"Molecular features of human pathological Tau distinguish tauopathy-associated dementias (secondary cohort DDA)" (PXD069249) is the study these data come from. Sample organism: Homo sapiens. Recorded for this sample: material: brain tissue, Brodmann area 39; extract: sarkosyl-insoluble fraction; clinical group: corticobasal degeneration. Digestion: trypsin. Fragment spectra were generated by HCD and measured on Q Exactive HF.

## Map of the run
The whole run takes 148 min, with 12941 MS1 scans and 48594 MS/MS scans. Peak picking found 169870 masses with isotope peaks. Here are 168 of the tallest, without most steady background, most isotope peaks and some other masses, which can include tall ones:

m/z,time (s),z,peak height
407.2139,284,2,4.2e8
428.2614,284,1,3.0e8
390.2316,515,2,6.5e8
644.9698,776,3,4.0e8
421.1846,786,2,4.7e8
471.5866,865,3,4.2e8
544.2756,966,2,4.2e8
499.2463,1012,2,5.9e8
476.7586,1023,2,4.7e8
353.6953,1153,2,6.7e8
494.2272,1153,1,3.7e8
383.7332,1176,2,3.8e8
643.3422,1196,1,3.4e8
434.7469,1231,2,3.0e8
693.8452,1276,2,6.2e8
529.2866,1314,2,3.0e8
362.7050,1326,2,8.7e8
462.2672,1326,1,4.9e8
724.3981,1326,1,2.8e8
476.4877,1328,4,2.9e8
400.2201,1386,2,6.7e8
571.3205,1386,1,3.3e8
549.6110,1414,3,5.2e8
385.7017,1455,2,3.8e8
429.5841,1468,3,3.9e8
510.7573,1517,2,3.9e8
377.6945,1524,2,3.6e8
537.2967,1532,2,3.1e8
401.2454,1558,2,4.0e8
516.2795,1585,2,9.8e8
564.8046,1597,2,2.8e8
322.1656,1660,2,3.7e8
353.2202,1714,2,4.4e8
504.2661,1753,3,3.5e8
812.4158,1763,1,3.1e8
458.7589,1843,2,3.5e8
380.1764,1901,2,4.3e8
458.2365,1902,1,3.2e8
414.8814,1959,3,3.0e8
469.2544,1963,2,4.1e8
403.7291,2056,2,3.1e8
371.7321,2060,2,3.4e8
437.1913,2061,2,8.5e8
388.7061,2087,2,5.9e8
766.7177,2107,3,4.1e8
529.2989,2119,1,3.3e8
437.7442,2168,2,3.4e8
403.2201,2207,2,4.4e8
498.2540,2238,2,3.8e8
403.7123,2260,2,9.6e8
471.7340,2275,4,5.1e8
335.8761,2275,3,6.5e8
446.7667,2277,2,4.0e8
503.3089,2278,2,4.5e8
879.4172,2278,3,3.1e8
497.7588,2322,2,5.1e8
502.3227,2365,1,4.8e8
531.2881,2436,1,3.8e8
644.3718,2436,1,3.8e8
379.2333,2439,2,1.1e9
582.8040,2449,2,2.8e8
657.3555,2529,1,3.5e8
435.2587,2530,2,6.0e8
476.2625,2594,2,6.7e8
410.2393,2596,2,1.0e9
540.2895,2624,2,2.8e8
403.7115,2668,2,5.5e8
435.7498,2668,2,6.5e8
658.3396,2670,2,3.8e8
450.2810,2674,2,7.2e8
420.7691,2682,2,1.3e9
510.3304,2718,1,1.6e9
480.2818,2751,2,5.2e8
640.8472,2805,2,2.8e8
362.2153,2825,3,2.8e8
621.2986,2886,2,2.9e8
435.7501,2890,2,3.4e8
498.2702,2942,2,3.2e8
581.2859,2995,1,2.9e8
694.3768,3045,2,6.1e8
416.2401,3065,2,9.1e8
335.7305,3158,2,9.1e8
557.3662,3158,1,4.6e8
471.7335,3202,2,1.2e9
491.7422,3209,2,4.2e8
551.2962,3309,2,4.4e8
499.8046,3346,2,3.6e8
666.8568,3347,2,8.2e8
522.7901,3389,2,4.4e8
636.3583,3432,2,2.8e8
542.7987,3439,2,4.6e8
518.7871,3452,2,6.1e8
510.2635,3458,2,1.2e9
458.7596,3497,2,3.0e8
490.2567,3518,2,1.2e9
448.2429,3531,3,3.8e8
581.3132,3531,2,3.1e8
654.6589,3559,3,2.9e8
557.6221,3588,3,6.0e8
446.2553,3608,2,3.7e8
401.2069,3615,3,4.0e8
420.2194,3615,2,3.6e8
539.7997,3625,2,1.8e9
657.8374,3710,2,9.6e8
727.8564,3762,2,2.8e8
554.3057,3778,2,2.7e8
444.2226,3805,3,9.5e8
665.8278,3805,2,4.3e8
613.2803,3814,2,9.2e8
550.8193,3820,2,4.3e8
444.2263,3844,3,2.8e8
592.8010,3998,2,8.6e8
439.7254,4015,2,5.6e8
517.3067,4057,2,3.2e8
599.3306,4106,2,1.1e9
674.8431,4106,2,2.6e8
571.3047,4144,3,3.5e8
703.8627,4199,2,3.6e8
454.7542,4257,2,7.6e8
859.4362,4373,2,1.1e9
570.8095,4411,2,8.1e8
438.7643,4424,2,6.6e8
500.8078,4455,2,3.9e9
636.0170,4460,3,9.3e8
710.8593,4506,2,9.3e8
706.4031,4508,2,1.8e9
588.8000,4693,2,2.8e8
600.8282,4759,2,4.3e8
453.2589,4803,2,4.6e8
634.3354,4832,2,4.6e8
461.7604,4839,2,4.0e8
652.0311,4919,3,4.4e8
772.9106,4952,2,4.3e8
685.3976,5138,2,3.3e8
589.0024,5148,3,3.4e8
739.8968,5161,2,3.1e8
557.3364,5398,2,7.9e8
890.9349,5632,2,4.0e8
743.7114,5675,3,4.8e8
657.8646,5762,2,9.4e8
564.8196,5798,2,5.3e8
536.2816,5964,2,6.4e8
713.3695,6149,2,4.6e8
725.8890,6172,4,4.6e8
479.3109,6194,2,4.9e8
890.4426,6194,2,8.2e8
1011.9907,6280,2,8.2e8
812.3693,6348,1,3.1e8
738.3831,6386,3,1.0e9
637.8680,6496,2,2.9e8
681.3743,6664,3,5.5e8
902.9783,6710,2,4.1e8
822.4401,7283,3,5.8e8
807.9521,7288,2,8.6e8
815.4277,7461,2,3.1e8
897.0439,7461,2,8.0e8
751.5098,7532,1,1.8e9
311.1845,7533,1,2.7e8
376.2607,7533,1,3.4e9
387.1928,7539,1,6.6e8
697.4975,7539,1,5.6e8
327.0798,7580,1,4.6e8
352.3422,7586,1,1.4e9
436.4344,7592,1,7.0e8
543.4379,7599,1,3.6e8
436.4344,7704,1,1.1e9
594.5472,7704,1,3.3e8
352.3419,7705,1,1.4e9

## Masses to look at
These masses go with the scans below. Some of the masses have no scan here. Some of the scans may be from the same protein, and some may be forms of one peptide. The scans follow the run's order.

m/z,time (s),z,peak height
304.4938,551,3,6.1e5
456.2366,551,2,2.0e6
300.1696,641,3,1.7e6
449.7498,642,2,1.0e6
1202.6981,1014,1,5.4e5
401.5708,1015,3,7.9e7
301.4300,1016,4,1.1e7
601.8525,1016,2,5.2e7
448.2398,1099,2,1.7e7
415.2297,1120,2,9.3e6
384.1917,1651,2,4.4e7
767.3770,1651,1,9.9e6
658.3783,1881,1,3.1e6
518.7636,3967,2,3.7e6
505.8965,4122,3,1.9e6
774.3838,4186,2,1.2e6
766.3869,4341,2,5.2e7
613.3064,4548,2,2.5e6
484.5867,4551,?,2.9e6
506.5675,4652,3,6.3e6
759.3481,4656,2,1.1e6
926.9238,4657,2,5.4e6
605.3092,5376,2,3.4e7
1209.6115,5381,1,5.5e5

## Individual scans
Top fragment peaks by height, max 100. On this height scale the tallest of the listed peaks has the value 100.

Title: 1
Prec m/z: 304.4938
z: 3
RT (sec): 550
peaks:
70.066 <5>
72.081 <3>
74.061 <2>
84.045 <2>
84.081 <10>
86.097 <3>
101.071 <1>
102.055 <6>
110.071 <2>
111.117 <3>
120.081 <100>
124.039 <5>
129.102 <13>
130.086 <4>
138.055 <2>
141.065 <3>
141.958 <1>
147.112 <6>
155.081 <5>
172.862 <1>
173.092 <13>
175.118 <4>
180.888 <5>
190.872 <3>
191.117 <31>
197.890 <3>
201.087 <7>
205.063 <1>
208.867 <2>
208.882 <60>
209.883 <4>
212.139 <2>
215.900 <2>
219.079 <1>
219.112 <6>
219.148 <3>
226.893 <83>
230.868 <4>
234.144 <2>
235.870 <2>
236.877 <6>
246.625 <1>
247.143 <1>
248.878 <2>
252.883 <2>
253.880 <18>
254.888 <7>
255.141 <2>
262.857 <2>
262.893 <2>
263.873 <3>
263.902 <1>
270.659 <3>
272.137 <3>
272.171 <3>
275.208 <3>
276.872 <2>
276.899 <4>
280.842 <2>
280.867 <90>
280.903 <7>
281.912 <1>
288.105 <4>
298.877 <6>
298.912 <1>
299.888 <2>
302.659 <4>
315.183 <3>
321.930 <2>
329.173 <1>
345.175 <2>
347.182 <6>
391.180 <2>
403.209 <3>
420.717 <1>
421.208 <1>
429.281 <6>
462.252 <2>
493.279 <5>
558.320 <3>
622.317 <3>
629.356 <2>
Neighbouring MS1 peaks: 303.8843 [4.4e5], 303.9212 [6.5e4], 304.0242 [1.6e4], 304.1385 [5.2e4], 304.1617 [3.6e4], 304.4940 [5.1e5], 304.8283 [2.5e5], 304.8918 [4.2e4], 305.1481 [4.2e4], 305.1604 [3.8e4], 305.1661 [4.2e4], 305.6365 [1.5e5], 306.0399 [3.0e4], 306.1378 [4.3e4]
ID: AFAEAM[Oxidation]KK
Probability: 99%
Source protein: Succinate-semialdehyde dehydrogenase, mitochondrial (ALDH5A1, P51649)
Interpreted peaks:
74.061 → y1^2
84.045 → Imm-E-18
84.081 → Imm-K-17
102.055 → Imm-E
120.081 → Imm-F
129.102 → y1-18
130.086 → y1-17
147.112 → y1
191.117 → a2
219.112 → b2
247.143 → y4^2
272.137 → b3-18
275.208 → y2
302.659 → y5-18^2
315.183 → y6-64^2
347.182 → y6^2
420.717 → y7^2
429.281 → y4-64
493.279 → y4
558.320 → y5-64
622.317 → y5
629.356 → y6-64

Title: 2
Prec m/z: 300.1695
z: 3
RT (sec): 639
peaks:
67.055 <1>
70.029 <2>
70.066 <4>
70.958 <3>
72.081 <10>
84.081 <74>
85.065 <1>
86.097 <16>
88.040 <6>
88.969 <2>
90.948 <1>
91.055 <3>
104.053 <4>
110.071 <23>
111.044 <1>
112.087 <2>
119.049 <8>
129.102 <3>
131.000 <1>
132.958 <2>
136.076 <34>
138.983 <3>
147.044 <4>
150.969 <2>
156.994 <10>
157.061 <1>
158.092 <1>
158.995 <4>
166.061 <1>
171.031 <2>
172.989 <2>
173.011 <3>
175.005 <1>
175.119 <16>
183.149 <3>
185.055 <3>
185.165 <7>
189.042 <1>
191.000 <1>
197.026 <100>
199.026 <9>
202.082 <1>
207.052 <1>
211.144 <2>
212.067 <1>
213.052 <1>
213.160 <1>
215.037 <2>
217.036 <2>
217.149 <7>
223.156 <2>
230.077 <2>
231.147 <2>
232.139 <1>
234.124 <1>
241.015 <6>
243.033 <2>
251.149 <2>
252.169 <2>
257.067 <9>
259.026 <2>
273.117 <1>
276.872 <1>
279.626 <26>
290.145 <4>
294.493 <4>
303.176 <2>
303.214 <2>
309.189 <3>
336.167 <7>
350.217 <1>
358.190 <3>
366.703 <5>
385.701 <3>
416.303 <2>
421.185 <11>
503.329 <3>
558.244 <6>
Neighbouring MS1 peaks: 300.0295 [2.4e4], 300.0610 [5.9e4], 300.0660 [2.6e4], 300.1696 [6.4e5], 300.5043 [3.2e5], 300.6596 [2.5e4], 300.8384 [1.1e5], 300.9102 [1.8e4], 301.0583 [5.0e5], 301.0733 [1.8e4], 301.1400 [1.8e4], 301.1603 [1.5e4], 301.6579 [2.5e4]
ID: KVLHMDR
Probability: 99%
Source protein: Rab GDP dissociation inhibitor alpha (GDI1, P31150) (or a close relative)
Interpreted peaks:
72.081 → Imm-V
84.081 → Imm-K-17
86.097 → Imm-L/I
88.040 → Imm-D
104.053 → Imm-M
110.071 → Imm-H
112.087 → Imm-R-17
158.092 → y1-17
175.119 → y1
211.144 → b2-17
231.147 → b4-17^2
273.117 → y2-17
279.626 → y4^2
290.145 → y2
294.493 → p-17^3
336.167 → y5^2
350.217 → VLH internal
385.701 → y6^2
421.185 → y3
558.244 → y4

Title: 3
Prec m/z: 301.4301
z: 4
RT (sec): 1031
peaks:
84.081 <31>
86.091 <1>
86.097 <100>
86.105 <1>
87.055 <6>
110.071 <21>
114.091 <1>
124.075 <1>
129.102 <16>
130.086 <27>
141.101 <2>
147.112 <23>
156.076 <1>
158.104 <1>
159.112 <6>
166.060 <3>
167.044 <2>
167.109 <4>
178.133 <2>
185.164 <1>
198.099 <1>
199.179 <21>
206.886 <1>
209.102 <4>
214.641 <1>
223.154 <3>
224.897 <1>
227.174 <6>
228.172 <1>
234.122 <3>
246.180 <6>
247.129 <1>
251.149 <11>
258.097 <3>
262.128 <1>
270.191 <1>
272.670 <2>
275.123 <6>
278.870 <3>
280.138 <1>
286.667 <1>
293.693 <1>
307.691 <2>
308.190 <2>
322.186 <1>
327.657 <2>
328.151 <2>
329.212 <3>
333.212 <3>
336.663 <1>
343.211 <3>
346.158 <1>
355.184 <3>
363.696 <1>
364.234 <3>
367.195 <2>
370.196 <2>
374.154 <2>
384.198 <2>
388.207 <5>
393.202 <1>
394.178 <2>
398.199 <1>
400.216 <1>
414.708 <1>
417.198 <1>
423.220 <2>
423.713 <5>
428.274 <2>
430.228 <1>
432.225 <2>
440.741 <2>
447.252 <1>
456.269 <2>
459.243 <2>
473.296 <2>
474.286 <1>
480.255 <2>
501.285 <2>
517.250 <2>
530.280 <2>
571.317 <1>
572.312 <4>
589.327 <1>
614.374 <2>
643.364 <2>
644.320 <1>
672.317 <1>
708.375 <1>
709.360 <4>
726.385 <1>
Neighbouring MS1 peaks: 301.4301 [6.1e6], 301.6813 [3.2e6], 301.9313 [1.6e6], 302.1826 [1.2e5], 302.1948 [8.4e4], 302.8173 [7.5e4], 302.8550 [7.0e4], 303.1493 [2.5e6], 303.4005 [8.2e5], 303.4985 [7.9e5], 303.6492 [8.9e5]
ID: ILLHHAANSVK
Probability: 99%
Source protein: Succinate-semialdehyde dehydrogenase, mitochondrial (ALDH5A1, P51649)
Interpreted peaks:
84.081 → Imm-K-17
86.097 → Imm-L/I
87.055 → Imm-N
110.071 → Imm-H
129.102 → y1-18
130.086 → y1-17
147.112 → y1
158.104 → y3-18^2
167.109 → y3^2
199.179 → a2
209.102 → HA internal
223.154 → LH-28 internal
227.174 → b2
228.172 → y2-18
246.180 → y2
247.129 → HH-28 internal
251.149 → LH internal
275.123 → HH internal
280.138 → HAA internal
307.691 → b5^2
333.212 → y3
343.211 → b6^2
346.158 → HHA internal
355.184 → y7-17^2
363.696 → y7^2
364.234 → LLH internal
388.207 → LHH internal
417.198 → HHAA internal
423.220 → y8-18^2
423.713 → y8-17^2
430.228 → y4-17
432.225 → y8^2
447.252 → y4
459.243 → LHHA internal
480.255 → y9-17^2
571.317 → y6-18
589.327 → y6
614.374 → b5
708.375 → y7-18
709.360 → y7-17
726.385 → y7

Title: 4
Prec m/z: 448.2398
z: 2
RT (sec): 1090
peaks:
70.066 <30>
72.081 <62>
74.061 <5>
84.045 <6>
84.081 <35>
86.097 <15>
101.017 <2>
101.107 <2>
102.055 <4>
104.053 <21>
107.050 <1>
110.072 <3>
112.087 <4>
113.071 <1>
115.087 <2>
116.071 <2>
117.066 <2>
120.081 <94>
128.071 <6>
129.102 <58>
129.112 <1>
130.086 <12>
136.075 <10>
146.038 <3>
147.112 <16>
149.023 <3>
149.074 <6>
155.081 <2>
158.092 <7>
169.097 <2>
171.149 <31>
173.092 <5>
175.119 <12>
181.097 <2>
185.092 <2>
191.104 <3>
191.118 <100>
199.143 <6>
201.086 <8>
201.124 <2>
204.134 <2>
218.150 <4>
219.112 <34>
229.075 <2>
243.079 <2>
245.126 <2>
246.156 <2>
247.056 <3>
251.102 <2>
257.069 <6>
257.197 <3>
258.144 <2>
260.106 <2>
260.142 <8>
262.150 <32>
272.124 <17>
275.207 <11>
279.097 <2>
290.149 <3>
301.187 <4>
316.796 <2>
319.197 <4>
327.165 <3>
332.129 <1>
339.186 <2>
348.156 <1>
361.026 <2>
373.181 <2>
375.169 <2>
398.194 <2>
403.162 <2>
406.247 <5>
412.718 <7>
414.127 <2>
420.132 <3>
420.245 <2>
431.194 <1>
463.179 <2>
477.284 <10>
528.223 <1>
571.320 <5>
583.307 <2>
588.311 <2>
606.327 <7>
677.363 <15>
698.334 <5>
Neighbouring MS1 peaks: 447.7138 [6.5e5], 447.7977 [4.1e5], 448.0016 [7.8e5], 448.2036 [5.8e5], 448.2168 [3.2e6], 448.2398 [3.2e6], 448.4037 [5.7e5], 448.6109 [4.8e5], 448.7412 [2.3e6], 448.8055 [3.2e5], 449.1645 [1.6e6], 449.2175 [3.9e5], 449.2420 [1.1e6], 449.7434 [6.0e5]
Against scan 1, the neutral mass is about 15.99 Da lighter. The peaks in common include that scan's b2, y1 and y2. Moved by the same mass, divided by the ion's charge: that scan's y4 to 477.284, y5 to 606.327, y6^2 to 339.186, y7^2 to 412.718.
ID: AFAEAMKK
Probability: 99%
Source protein: Succinate-semialdehyde dehydrogenase, mitochondrial (ALDH5A1, P51649)
Interpreted peaks:
84.045 → Imm-E-18
84.081 → Imm-K-17
101.107 → Imm-K
102.055 → Imm-E
104.053 → Imm-M
120.081 → Imm-F
129.102 → y1-18
130.086 → y1-17
147.112 → y1
173.092 → AE-28 internal
191.118 → a2
201.086 → AE internal
219.112 → b2
257.197 → y2-18
260.142 → MK internal
272.124 → AEA internal
275.207 → y2
290.149 → b3
332.129 → EAM internal
339.186 → y6^2
348.156 → FAE internal
403.162 → AEAM internal
406.247 → y3
412.718 → y7^2
477.284 → y4
588.311 → y5-18
606.327 → y5
677.363 → y6
Probable co-eluting peptide: VVDYTTAK, charge 2, m/z 448.74; its peaks: b2 199.143, y2 218.150, y3 319.197, y4 420.245, y5 583.307, y6 698.334

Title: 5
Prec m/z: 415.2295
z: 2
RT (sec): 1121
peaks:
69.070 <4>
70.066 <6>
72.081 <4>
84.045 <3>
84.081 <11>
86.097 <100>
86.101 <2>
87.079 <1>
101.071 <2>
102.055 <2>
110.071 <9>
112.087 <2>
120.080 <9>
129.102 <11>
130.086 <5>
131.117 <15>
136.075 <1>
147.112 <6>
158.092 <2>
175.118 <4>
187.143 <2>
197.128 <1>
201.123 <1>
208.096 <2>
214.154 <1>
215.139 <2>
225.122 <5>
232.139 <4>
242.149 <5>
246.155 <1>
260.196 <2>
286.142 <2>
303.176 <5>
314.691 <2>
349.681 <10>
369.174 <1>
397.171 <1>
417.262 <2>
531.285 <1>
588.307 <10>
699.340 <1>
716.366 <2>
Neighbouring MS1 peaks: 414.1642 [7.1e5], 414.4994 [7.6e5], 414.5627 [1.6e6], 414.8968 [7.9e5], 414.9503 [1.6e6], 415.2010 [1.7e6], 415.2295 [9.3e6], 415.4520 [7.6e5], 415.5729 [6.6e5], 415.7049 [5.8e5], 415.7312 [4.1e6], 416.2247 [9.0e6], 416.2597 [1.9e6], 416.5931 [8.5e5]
ID: IQGDLAGR
Probability: 95%
Source protein: Junctional adhesion molecule C (JAM3, Q9BX67)
Interpreted peaks:
84.045 → Imm-Q-17
86.097 → Imm-L/I
101.071 → Imm-Q
112.087 → Imm-R-17
158.092 → y1-17
175.118 → y1
214.154 → a2
225.122 → b2-17
232.139 → y2
242.149 → b2
286.142 → y6-17^2
303.176 → y3
349.681 → y7-18^2
397.171 → b4-17
531.285 → y5
588.307 → y6
699.340 → y7-17
716.366 → y7

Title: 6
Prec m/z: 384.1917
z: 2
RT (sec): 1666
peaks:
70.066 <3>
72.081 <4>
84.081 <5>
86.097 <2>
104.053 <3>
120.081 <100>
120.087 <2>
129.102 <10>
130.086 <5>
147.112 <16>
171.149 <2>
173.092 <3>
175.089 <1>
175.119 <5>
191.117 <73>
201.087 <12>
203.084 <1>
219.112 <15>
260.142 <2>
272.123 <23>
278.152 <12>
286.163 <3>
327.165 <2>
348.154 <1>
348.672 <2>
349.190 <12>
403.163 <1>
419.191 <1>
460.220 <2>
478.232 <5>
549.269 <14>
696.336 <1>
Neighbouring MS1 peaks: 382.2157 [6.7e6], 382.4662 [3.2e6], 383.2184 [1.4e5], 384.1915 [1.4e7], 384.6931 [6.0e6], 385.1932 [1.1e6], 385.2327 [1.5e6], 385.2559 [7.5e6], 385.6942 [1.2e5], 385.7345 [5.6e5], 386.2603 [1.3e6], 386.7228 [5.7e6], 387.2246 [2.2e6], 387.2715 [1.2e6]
Compared with scan 4, the neutral mass is about 128.10 Da lighter. The peaks in common include scan 4's b2 and y1. Shifted by that mass, divided by the ion's charge: scan 4's y3 to 278.152 (y2 here), y4 to 349.190 (y3 here), y5 to 478.232 (y4 here), y6 to 549.269 (y5 here), y7^2 to 348.672 (y6^2 here).
ID: AFAEAMK
Probability: 99%
Source protein: Succinate-semialdehyde dehydrogenase, mitochondrial (ALDH5A1, P51649)
Interpreted peaks:
84.081 → Imm-K-17
104.053 → Imm-M
120.081 → Imm-F
129.102 → y1-18
130.086 → y1-17
147.112 → y1
173.092 → AE-28 internal
175.089 → AM-28 internal
191.117 → a2
201.087 → AE internal
203.084 → AM internal
219.112 → b2
260.142 → y2-18
272.123 → AEA internal
278.152 → y2
348.154 → FAE internal
348.672 → y6^2
349.190 → y3
403.163 → AEAM internal
419.191 → b4
460.220 → y4-18
478.232 → y4
549.269 → y5
696.336 → y6

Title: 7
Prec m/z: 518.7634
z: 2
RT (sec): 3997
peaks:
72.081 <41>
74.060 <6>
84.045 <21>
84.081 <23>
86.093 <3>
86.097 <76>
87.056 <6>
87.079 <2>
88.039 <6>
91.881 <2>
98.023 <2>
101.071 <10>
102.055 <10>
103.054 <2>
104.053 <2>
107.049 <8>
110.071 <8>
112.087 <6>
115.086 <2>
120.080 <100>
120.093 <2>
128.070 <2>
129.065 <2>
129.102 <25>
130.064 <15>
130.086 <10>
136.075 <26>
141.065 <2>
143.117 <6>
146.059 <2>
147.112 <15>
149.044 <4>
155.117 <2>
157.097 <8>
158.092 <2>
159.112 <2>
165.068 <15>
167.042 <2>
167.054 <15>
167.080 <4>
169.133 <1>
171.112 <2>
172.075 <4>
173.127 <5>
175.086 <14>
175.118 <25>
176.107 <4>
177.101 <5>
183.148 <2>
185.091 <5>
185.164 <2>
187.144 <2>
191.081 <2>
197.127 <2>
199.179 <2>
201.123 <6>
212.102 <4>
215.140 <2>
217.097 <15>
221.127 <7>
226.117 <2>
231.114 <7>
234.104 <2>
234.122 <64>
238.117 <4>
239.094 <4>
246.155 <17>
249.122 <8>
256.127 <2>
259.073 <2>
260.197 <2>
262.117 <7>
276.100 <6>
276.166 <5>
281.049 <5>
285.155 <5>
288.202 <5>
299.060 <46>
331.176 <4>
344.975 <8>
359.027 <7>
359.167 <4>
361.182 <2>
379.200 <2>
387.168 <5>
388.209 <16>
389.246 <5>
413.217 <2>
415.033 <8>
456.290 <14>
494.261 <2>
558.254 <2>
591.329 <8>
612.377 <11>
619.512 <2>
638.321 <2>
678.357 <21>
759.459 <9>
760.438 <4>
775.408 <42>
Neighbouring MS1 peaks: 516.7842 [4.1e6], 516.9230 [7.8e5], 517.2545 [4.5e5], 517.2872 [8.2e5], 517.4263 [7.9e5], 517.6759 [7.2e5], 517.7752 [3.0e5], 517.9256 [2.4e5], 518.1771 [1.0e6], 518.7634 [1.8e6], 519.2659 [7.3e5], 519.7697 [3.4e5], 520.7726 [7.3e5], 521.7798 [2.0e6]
ID: NFPSAMITR
Probability: 98%
Source protein: Succinate-semialdehyde dehydrogenase, mitochondrial (ALDH5A1, P51649)
Interpreted peaks:
74.060 → Imm-T
86.097 → Imm-L/I
87.056 → a1
104.053 → Imm-M
112.087 → Imm-R-17
120.080 → Imm-F
158.092 → y1-17
175.118 → y1
234.122 → a2
238.117 → PSA-18 internal
256.127 → PSA internal
262.117 → b2
276.166 → y2
331.176 → a3
359.167 → b3
379.200 → y7-18^2
387.168 → PSAM internal
388.209 → y7^2
389.246 → y3
591.329 → y5
678.357 → y6
775.408 → y7

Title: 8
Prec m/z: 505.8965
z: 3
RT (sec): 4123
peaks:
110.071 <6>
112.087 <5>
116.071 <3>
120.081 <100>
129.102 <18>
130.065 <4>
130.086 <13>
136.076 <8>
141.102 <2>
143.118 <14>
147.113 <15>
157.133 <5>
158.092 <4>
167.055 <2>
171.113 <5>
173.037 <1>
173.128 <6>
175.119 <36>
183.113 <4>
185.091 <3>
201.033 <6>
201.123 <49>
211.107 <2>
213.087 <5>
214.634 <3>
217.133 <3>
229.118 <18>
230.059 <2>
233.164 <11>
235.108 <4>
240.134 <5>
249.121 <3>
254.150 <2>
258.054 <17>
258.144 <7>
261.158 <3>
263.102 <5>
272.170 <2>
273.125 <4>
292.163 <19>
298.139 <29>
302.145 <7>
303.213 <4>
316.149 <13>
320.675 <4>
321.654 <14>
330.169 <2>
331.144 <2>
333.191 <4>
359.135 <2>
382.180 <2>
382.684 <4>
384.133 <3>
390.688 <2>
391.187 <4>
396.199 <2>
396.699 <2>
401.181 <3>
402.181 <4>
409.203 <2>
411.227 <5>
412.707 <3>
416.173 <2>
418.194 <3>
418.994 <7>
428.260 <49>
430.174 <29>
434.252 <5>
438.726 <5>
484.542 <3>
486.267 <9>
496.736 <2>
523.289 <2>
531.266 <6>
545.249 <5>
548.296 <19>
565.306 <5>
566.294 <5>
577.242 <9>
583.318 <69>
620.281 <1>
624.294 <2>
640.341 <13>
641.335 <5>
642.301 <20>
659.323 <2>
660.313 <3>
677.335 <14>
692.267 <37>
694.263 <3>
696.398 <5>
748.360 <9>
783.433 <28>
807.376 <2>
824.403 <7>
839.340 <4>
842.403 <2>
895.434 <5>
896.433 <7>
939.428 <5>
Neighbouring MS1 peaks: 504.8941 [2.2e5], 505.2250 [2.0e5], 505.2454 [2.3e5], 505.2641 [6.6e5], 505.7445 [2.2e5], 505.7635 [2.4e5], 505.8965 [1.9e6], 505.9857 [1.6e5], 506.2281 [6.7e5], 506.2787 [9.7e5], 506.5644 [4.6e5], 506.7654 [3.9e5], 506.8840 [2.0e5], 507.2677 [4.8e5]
ID: M[Oxidation]AGT[Dehydrated]AFDFENMKR
Probability: 70%
Other contenders: M[Oxidation]AGTAFD[Dehydrated]FENMKR (confidence 10%); other (confidence 20%)
Source protein: Rab GDP dissociation inhibitor alpha (GDI1, P31150), if the peptide is right
Interpreted peaks under the best match:
112.087 → Imm-R-17
120.081 → Imm-F
158.092 → y1-17
175.119 → y1
303.213 → y2
330.169 → y5-18^2
331.144 → a4
359.135 → b4
402.181 → a5
412.707 → y6^2
430.174 → b5
434.252 → y3
531.266 → y4-17
548.296 → y4
577.242 → b6
659.323 → y5-18
660.313 → y5-17
677.335 → y5
692.267 → b7
807.376 → y6-17
824.403 → y6
839.340 → b8
939.428 → y7

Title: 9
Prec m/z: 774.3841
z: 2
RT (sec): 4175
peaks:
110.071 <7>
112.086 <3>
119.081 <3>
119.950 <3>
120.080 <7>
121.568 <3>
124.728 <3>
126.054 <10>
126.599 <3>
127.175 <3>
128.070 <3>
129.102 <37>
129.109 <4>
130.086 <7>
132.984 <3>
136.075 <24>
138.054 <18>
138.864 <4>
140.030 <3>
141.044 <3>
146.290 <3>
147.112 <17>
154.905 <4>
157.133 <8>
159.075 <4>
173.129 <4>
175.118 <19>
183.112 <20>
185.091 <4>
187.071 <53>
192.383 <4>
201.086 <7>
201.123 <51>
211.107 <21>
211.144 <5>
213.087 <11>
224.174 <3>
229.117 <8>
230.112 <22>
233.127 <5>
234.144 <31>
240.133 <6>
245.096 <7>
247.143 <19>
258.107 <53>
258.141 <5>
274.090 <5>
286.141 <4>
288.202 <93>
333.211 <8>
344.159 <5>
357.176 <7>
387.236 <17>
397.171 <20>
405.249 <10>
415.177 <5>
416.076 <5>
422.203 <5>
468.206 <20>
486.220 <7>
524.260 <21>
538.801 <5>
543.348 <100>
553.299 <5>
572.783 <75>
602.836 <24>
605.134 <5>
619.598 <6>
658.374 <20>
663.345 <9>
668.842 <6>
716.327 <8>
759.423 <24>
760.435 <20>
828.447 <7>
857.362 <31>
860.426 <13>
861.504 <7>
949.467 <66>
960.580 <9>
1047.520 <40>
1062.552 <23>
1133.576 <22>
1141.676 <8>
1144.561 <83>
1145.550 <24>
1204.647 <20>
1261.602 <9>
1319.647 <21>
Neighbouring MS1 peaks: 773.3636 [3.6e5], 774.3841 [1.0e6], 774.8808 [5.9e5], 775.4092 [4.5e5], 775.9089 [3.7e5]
ID: none found

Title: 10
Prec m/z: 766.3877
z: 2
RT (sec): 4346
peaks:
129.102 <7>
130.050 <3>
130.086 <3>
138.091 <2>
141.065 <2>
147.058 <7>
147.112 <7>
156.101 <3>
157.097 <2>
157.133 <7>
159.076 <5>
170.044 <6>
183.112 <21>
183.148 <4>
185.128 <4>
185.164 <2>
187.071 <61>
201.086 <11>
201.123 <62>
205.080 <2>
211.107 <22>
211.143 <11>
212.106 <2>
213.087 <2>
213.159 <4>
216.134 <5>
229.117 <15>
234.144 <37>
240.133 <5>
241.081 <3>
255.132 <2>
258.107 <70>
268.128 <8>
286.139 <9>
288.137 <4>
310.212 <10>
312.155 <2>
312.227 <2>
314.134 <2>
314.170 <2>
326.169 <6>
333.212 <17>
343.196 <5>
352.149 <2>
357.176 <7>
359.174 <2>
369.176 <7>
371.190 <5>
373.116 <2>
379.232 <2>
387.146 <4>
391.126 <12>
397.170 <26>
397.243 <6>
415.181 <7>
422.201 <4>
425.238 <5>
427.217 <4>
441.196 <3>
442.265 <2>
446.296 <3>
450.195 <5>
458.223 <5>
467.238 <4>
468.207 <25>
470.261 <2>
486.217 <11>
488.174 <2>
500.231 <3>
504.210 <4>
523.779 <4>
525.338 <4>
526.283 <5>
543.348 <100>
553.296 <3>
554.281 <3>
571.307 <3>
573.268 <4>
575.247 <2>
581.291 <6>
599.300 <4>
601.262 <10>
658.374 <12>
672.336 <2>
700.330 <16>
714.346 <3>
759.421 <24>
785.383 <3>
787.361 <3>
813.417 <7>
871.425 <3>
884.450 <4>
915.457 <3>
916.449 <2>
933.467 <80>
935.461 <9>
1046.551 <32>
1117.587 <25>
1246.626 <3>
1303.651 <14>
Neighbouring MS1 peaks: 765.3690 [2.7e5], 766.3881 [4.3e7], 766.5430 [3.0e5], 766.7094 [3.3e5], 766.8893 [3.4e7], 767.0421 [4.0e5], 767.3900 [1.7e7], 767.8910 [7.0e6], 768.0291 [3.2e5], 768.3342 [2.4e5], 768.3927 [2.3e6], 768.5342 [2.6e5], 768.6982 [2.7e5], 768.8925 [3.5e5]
ID: EVGEAIC[Propionamide]TDPLVSK
Probability: 99%
Source protein: Succinate-semialdehyde dehydrogenase, mitochondrial (ALDH5A1, P51649)
Interpreted peaks:
129.102 → y1-18
130.086 → y1-17
147.112 → y1
157.097 → VG internal
157.133 → AI-28 internal
159.076 → GE-28 internal
183.148 → PL-28 internal
185.128 → AI internal
185.164 → LV-28 internal
187.071 → GE internal
201.086 → EA internal
201.123 → a2
211.107 → b2-18
211.143 → PL internal
213.087 → DP internal
213.159 → LV internal
216.134 → y2-18
229.117 → b2
234.144 → y2
258.107 → GEA internal
268.128 → b3-18
286.139 → b3
288.137 → IC[Propionamide] internal
310.212 → PLV internal
314.134 → TDP internal
314.170 → EAI internal
326.169 → DPL internal
333.212 → y3
357.176 → VGEA internal
359.174 → AIC[Propionamide] internal
371.190 → GEAI internal
373.116 → C[Propionamide]TD-18 internal
391.126 → C[Propionamide]TD internal
397.170 → b4-18
397.243 → PLVS internal
415.181 → b4
425.238 → DPLV internal
427.217 → TDPL internal
446.296 → y4
458.223 → a5
467.238 → y8^2
468.207 → b5-18
486.217 → b5
504.210 → IC[Propionamide]TD internal
523.779 → y9^2
525.338 → y5-18
543.348 → y5
571.307 → a6
581.291 → b6-18
599.300 → b6
658.374 → y6
759.421 → y7
915.457 → y8-18
916.449 → y8-17
933.467 → y8
1046.551 → y9
1117.587 → y10
1246.626 → y11
1303.651 → y12

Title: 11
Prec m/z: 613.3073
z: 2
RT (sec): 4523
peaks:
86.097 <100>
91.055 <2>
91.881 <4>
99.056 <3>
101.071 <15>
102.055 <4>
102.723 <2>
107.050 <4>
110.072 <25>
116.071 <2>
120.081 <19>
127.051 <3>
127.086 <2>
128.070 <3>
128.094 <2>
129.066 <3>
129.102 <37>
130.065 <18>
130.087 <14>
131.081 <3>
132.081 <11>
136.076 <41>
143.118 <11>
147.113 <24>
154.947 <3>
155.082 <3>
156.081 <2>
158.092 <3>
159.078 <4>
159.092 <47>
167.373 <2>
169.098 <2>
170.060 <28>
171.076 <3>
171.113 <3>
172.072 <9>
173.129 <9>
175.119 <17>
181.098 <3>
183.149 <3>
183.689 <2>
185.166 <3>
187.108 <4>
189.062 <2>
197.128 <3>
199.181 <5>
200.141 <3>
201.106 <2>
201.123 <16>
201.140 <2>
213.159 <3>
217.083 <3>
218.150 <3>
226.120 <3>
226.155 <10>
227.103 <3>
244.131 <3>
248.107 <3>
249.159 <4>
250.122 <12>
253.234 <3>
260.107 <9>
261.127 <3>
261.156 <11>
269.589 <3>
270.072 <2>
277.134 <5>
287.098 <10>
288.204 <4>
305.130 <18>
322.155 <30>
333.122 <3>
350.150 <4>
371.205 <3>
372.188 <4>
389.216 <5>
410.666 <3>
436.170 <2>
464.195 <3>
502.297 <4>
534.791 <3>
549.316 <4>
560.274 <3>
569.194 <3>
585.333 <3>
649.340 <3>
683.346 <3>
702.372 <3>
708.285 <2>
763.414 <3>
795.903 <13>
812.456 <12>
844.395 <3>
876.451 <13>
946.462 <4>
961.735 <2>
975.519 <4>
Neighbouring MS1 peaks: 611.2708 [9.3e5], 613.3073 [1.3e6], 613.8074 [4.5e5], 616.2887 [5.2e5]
ID: WYNLM[Oxidation]IQNK
Probability: 99%
Source protein: Succinate-semialdehyde dehydrogenase, mitochondrial (ALDH5A1, P51649)
Interpreted peaks:
86.097 → Imm-L/I
101.071 → Imm-Q
129.102 → y1-18
130.087 → y1-17
136.076 → Imm-Y
147.113 → y1
159.092 → Imm-W
244.131 → y2-17
261.156 → y2
322.155 → a2
350.150 → b2
371.205 → y3-18
372.188 → y3-17
389.216 → y3
464.195 → b3
502.297 → y4
585.333 → y5-64
649.340 → y5
876.451 → y7

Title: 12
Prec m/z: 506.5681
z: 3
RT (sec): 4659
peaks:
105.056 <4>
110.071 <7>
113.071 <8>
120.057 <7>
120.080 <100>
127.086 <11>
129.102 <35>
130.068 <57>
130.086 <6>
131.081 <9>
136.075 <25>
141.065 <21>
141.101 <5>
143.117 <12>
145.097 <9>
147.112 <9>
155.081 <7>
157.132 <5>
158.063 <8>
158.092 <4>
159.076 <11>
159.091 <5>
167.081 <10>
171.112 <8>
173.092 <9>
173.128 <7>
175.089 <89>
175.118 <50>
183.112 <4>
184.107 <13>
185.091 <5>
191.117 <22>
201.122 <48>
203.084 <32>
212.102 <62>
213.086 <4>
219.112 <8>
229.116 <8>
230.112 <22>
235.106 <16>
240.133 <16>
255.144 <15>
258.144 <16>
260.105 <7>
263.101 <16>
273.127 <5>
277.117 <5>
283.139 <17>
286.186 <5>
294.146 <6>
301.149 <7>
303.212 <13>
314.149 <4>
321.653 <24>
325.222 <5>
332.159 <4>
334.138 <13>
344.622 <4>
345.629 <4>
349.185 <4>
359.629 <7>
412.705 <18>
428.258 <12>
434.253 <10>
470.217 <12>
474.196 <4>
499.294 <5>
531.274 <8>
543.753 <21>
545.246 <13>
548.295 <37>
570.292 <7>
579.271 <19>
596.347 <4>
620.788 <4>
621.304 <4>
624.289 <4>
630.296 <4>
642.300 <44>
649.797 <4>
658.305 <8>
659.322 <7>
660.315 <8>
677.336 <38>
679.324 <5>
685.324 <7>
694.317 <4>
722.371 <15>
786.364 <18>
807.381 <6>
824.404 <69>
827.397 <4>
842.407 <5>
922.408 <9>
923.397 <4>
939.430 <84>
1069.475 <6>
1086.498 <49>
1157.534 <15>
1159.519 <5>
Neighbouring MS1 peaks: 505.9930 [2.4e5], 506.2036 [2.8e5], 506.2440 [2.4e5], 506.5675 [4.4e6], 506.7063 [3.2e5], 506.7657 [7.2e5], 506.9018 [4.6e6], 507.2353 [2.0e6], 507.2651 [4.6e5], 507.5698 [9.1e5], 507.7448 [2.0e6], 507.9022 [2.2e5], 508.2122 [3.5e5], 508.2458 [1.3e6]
ID: MAGTAFDFENMKR
Probability: 99%
Source protein: Rab GDP dissociation inhibitor alpha (GDI1, P31150)
Interpreted peaks:
120.080 → Imm-F
131.081 → GT-28 internal
141.065 → GT-18 internal
145.097 → TA-28 internal
155.081 → TA-18 internal
158.092 → y1-17
159.076 → GT internal
173.092 → TA internal
175.089 → a2
175.118 → y1
191.117 → AF-28 internal
203.084 → b2
212.102 → AGT-18 internal
219.112 → AF internal
230.112 → AGT internal
235.106 → FD-28 internal
260.105 → b3
263.101 → FD internal
277.117 → FE internal
286.186 → y2-17
301.149 → AGTA internal
303.212 → y2
334.138 → AFD internal
412.705 → y6^2
434.253 → y3
470.217 → y7^2
543.753 → y8^2
548.295 → y4
579.271 → y9^2
620.788 → y10-18^2
649.797 → y11-17^2
658.305 → y11^2
659.322 → y5-18
660.315 → y5-17
677.336 → y5
807.381 → y6-17
824.404 → y6
922.408 → y7-17
939.430 → y7
1069.475 → y8-17
1086.498 → y8
1157.534 → y9

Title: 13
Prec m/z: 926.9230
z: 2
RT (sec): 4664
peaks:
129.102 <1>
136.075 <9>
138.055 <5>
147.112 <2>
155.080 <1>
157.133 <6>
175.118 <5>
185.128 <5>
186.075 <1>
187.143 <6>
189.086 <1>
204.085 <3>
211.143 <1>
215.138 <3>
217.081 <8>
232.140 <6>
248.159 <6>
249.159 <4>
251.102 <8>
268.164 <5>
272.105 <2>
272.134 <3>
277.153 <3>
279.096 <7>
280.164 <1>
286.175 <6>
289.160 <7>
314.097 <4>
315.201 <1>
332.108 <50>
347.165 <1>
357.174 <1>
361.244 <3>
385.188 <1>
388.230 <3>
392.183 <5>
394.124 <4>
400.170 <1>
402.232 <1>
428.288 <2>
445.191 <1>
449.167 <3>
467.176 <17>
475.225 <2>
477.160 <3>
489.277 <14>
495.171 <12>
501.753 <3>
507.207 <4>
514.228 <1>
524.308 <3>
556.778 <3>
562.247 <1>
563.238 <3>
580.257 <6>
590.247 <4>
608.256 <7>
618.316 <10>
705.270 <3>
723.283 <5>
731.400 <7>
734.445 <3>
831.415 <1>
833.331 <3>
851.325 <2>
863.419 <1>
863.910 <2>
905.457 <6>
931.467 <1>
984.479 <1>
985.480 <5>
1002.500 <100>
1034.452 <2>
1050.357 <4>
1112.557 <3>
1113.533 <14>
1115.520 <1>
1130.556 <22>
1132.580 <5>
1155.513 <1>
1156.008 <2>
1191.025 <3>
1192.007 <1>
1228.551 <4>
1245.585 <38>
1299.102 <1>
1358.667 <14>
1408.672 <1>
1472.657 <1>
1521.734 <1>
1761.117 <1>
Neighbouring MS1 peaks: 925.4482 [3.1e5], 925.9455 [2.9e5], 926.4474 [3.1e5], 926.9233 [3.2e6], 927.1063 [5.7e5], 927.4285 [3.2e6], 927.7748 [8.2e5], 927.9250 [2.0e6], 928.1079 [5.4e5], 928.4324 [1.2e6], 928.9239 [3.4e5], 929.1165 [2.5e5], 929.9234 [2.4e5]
ID: TDDYLDQPC[Propionamide]LETVNR
Probability: 99%
Source protein: Rab GDP dissociation inhibitor alpha (GDI1, P31150)
Interpreted peaks:
136.075 → Imm-Y
175.118 → y1
189.086 → a2
217.081 → b2
249.159 → YL-28 internal
251.102 → DY-28 internal
272.105 → PC[Propionamide] internal
272.134 → y2-17
277.153 → YL internal
279.096 → DY internal
289.160 → y2
314.097 → b3-18
332.108 → b3
357.174 → LDQ internal
385.188 → PC[Propionamide]L internal
388.230 → y3
392.183 → DYL internal
394.124 → DDY internal
467.176 → a4
477.160 → b4-18
489.277 → y4
495.171 → b4
501.753 → y8^2
507.207 → DDYL internal
514.228 → PC[Propionamide]LE internal
556.778 → y9-18^2
580.257 → a5
590.247 → b5-18
608.256 → b5
618.316 → y5
705.270 → b6-18
723.283 → b6
731.400 → y6
833.331 → b7-18
905.457 → y7
984.479 → y8-18
985.480 → y8-17
1002.500 → y8
1112.557 → y9-18
1113.533 → y9-17
1130.556 → y9
1228.551 → y10-17
1245.585 → y10
1358.667 → y11
1521.734 → y12

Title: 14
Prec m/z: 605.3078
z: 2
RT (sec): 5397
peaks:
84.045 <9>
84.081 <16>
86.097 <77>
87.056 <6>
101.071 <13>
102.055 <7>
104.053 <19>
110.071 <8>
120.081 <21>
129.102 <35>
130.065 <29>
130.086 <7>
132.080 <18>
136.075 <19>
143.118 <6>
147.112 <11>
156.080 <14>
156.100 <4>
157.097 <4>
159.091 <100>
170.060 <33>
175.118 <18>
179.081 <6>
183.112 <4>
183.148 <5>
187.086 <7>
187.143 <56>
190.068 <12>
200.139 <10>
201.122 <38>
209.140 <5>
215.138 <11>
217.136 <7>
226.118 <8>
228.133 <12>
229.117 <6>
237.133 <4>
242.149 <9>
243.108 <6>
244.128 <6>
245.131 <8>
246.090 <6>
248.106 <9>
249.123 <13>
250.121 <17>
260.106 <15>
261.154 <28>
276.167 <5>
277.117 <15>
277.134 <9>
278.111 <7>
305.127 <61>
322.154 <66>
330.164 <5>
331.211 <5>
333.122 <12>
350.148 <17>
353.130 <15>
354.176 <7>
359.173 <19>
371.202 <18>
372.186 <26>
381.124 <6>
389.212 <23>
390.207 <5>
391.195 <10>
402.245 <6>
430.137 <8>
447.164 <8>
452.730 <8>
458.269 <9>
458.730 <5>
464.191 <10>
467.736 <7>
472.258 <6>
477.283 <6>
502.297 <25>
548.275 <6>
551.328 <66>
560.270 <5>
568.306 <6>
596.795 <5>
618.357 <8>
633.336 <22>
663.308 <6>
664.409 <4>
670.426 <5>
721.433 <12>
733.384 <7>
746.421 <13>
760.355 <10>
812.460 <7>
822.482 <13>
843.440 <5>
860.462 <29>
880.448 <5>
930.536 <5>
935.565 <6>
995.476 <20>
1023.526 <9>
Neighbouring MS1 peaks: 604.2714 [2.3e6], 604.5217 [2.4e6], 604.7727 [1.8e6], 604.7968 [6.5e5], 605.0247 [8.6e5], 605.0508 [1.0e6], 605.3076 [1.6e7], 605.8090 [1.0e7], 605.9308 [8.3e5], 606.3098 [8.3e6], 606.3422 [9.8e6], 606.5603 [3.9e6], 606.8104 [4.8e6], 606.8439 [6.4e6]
Compared with scan 11, this peptide measures about 16.00 Da lighter. Recurring here: that scan's b2, b3, y1, y2, y3 and y4. Shifted by that mass: that scan's y5 to 633.336, y7 to 860.462.
ID: WYNLMIQNK
Probability: 99%
Source protein: Succinate-semialdehyde dehydrogenase, mitochondrial (ALDH5A1, P51649)
Interpreted peaks:
84.045 → Imm-Q-17
84.081 → Imm-K-17
86.097 → Imm-L/I
87.056 → Imm-N
101.071 → Imm-Q
104.053 → Imm-M
129.102 → y1-18
130.086 → y1-17
136.075 → Imm-Y
147.112 → y1
159.091 → Imm-W
244.128 → y2-17
261.154 → y2
322.154 → a2
350.148 → b2
359.173 → NLM internal
371.202 → y3-18
372.186 → y3-17
389.212 → y3
391.195 → YNL internal
447.164 → b3-17
464.191 → b3
472.258 → NLMI internal
502.297 → y4
596.795 → p-17^2
633.336 → y5
746.421 → y6
843.440 → y7-17
860.462 → y7
1023.526 → y8

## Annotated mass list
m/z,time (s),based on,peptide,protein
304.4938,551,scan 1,AFAEAM[Oxidation]KK,ALDH5A1
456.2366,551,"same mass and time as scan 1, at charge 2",AFAEAM[Oxidation]KK,ALDH5A1
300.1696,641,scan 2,KVLHMDR,GDI1 (or a close relative)
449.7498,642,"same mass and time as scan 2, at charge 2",KVLHMDR,GDI1 (or a close relative)
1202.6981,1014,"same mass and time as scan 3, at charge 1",ILLHHAANSVK,ALDH5A1
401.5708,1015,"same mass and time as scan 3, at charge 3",ILLHHAANSVK,ALDH5A1
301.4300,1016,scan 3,ILLHHAANSVK,ALDH5A1
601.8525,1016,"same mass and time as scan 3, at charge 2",ILLHHAANSVK,ALDH5A1
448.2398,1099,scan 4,AFAEAMKK,ALDH5A1
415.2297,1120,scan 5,IQGDLAGR,JAM3
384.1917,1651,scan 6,AFAEAMK,ALDH5A1
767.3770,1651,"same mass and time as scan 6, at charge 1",AFAEAMK,ALDH5A1
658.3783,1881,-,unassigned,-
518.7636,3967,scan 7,NFPSAMITR,ALDH5A1
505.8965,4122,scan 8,M[Oxidation]AGT[Dehydrated]AFDFENMKR (uncertain),"GDI1, if the peptide is right"
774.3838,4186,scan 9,unassigned,-
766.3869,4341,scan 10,EVGEAIC[Propionamide]TDPLVSK,ALDH5A1
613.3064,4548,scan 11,WYNLM[Oxidation]IQNK,ALDH5A1
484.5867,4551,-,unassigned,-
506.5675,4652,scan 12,MAGTAFDFENMKR,GDI1
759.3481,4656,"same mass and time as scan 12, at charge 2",MAGTAFDFENMKR,GDI1
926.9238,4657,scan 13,TDDYLDQPC[Propionamide]LETVNR,GDI1
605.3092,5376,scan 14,WYNLMIQNK,ALDH5A1
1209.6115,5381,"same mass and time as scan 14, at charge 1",WYNLMIQNK,ALDH5A1

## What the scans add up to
- Scans 1, 3, 4, 6, 7, 10, 11 and 14: 6 peptides of Succinate-semialdehyde dehydrogenase, mitochondrial (ALDH5A1, P51649). These scans cover residues 127-135, 205-213, 266-279, 291-301 and 359-366 of its 535 residues.
- Scans 2, 12 and 13: 3 peptides of Rab GDP dissociation inhibitor alpha (GDI1, P31150). These scans cover residues 29-35, 194-208 and 424-436 of its 447 residues. 1 of the peptides could also come from a close relative. Scan 8 may belong here too.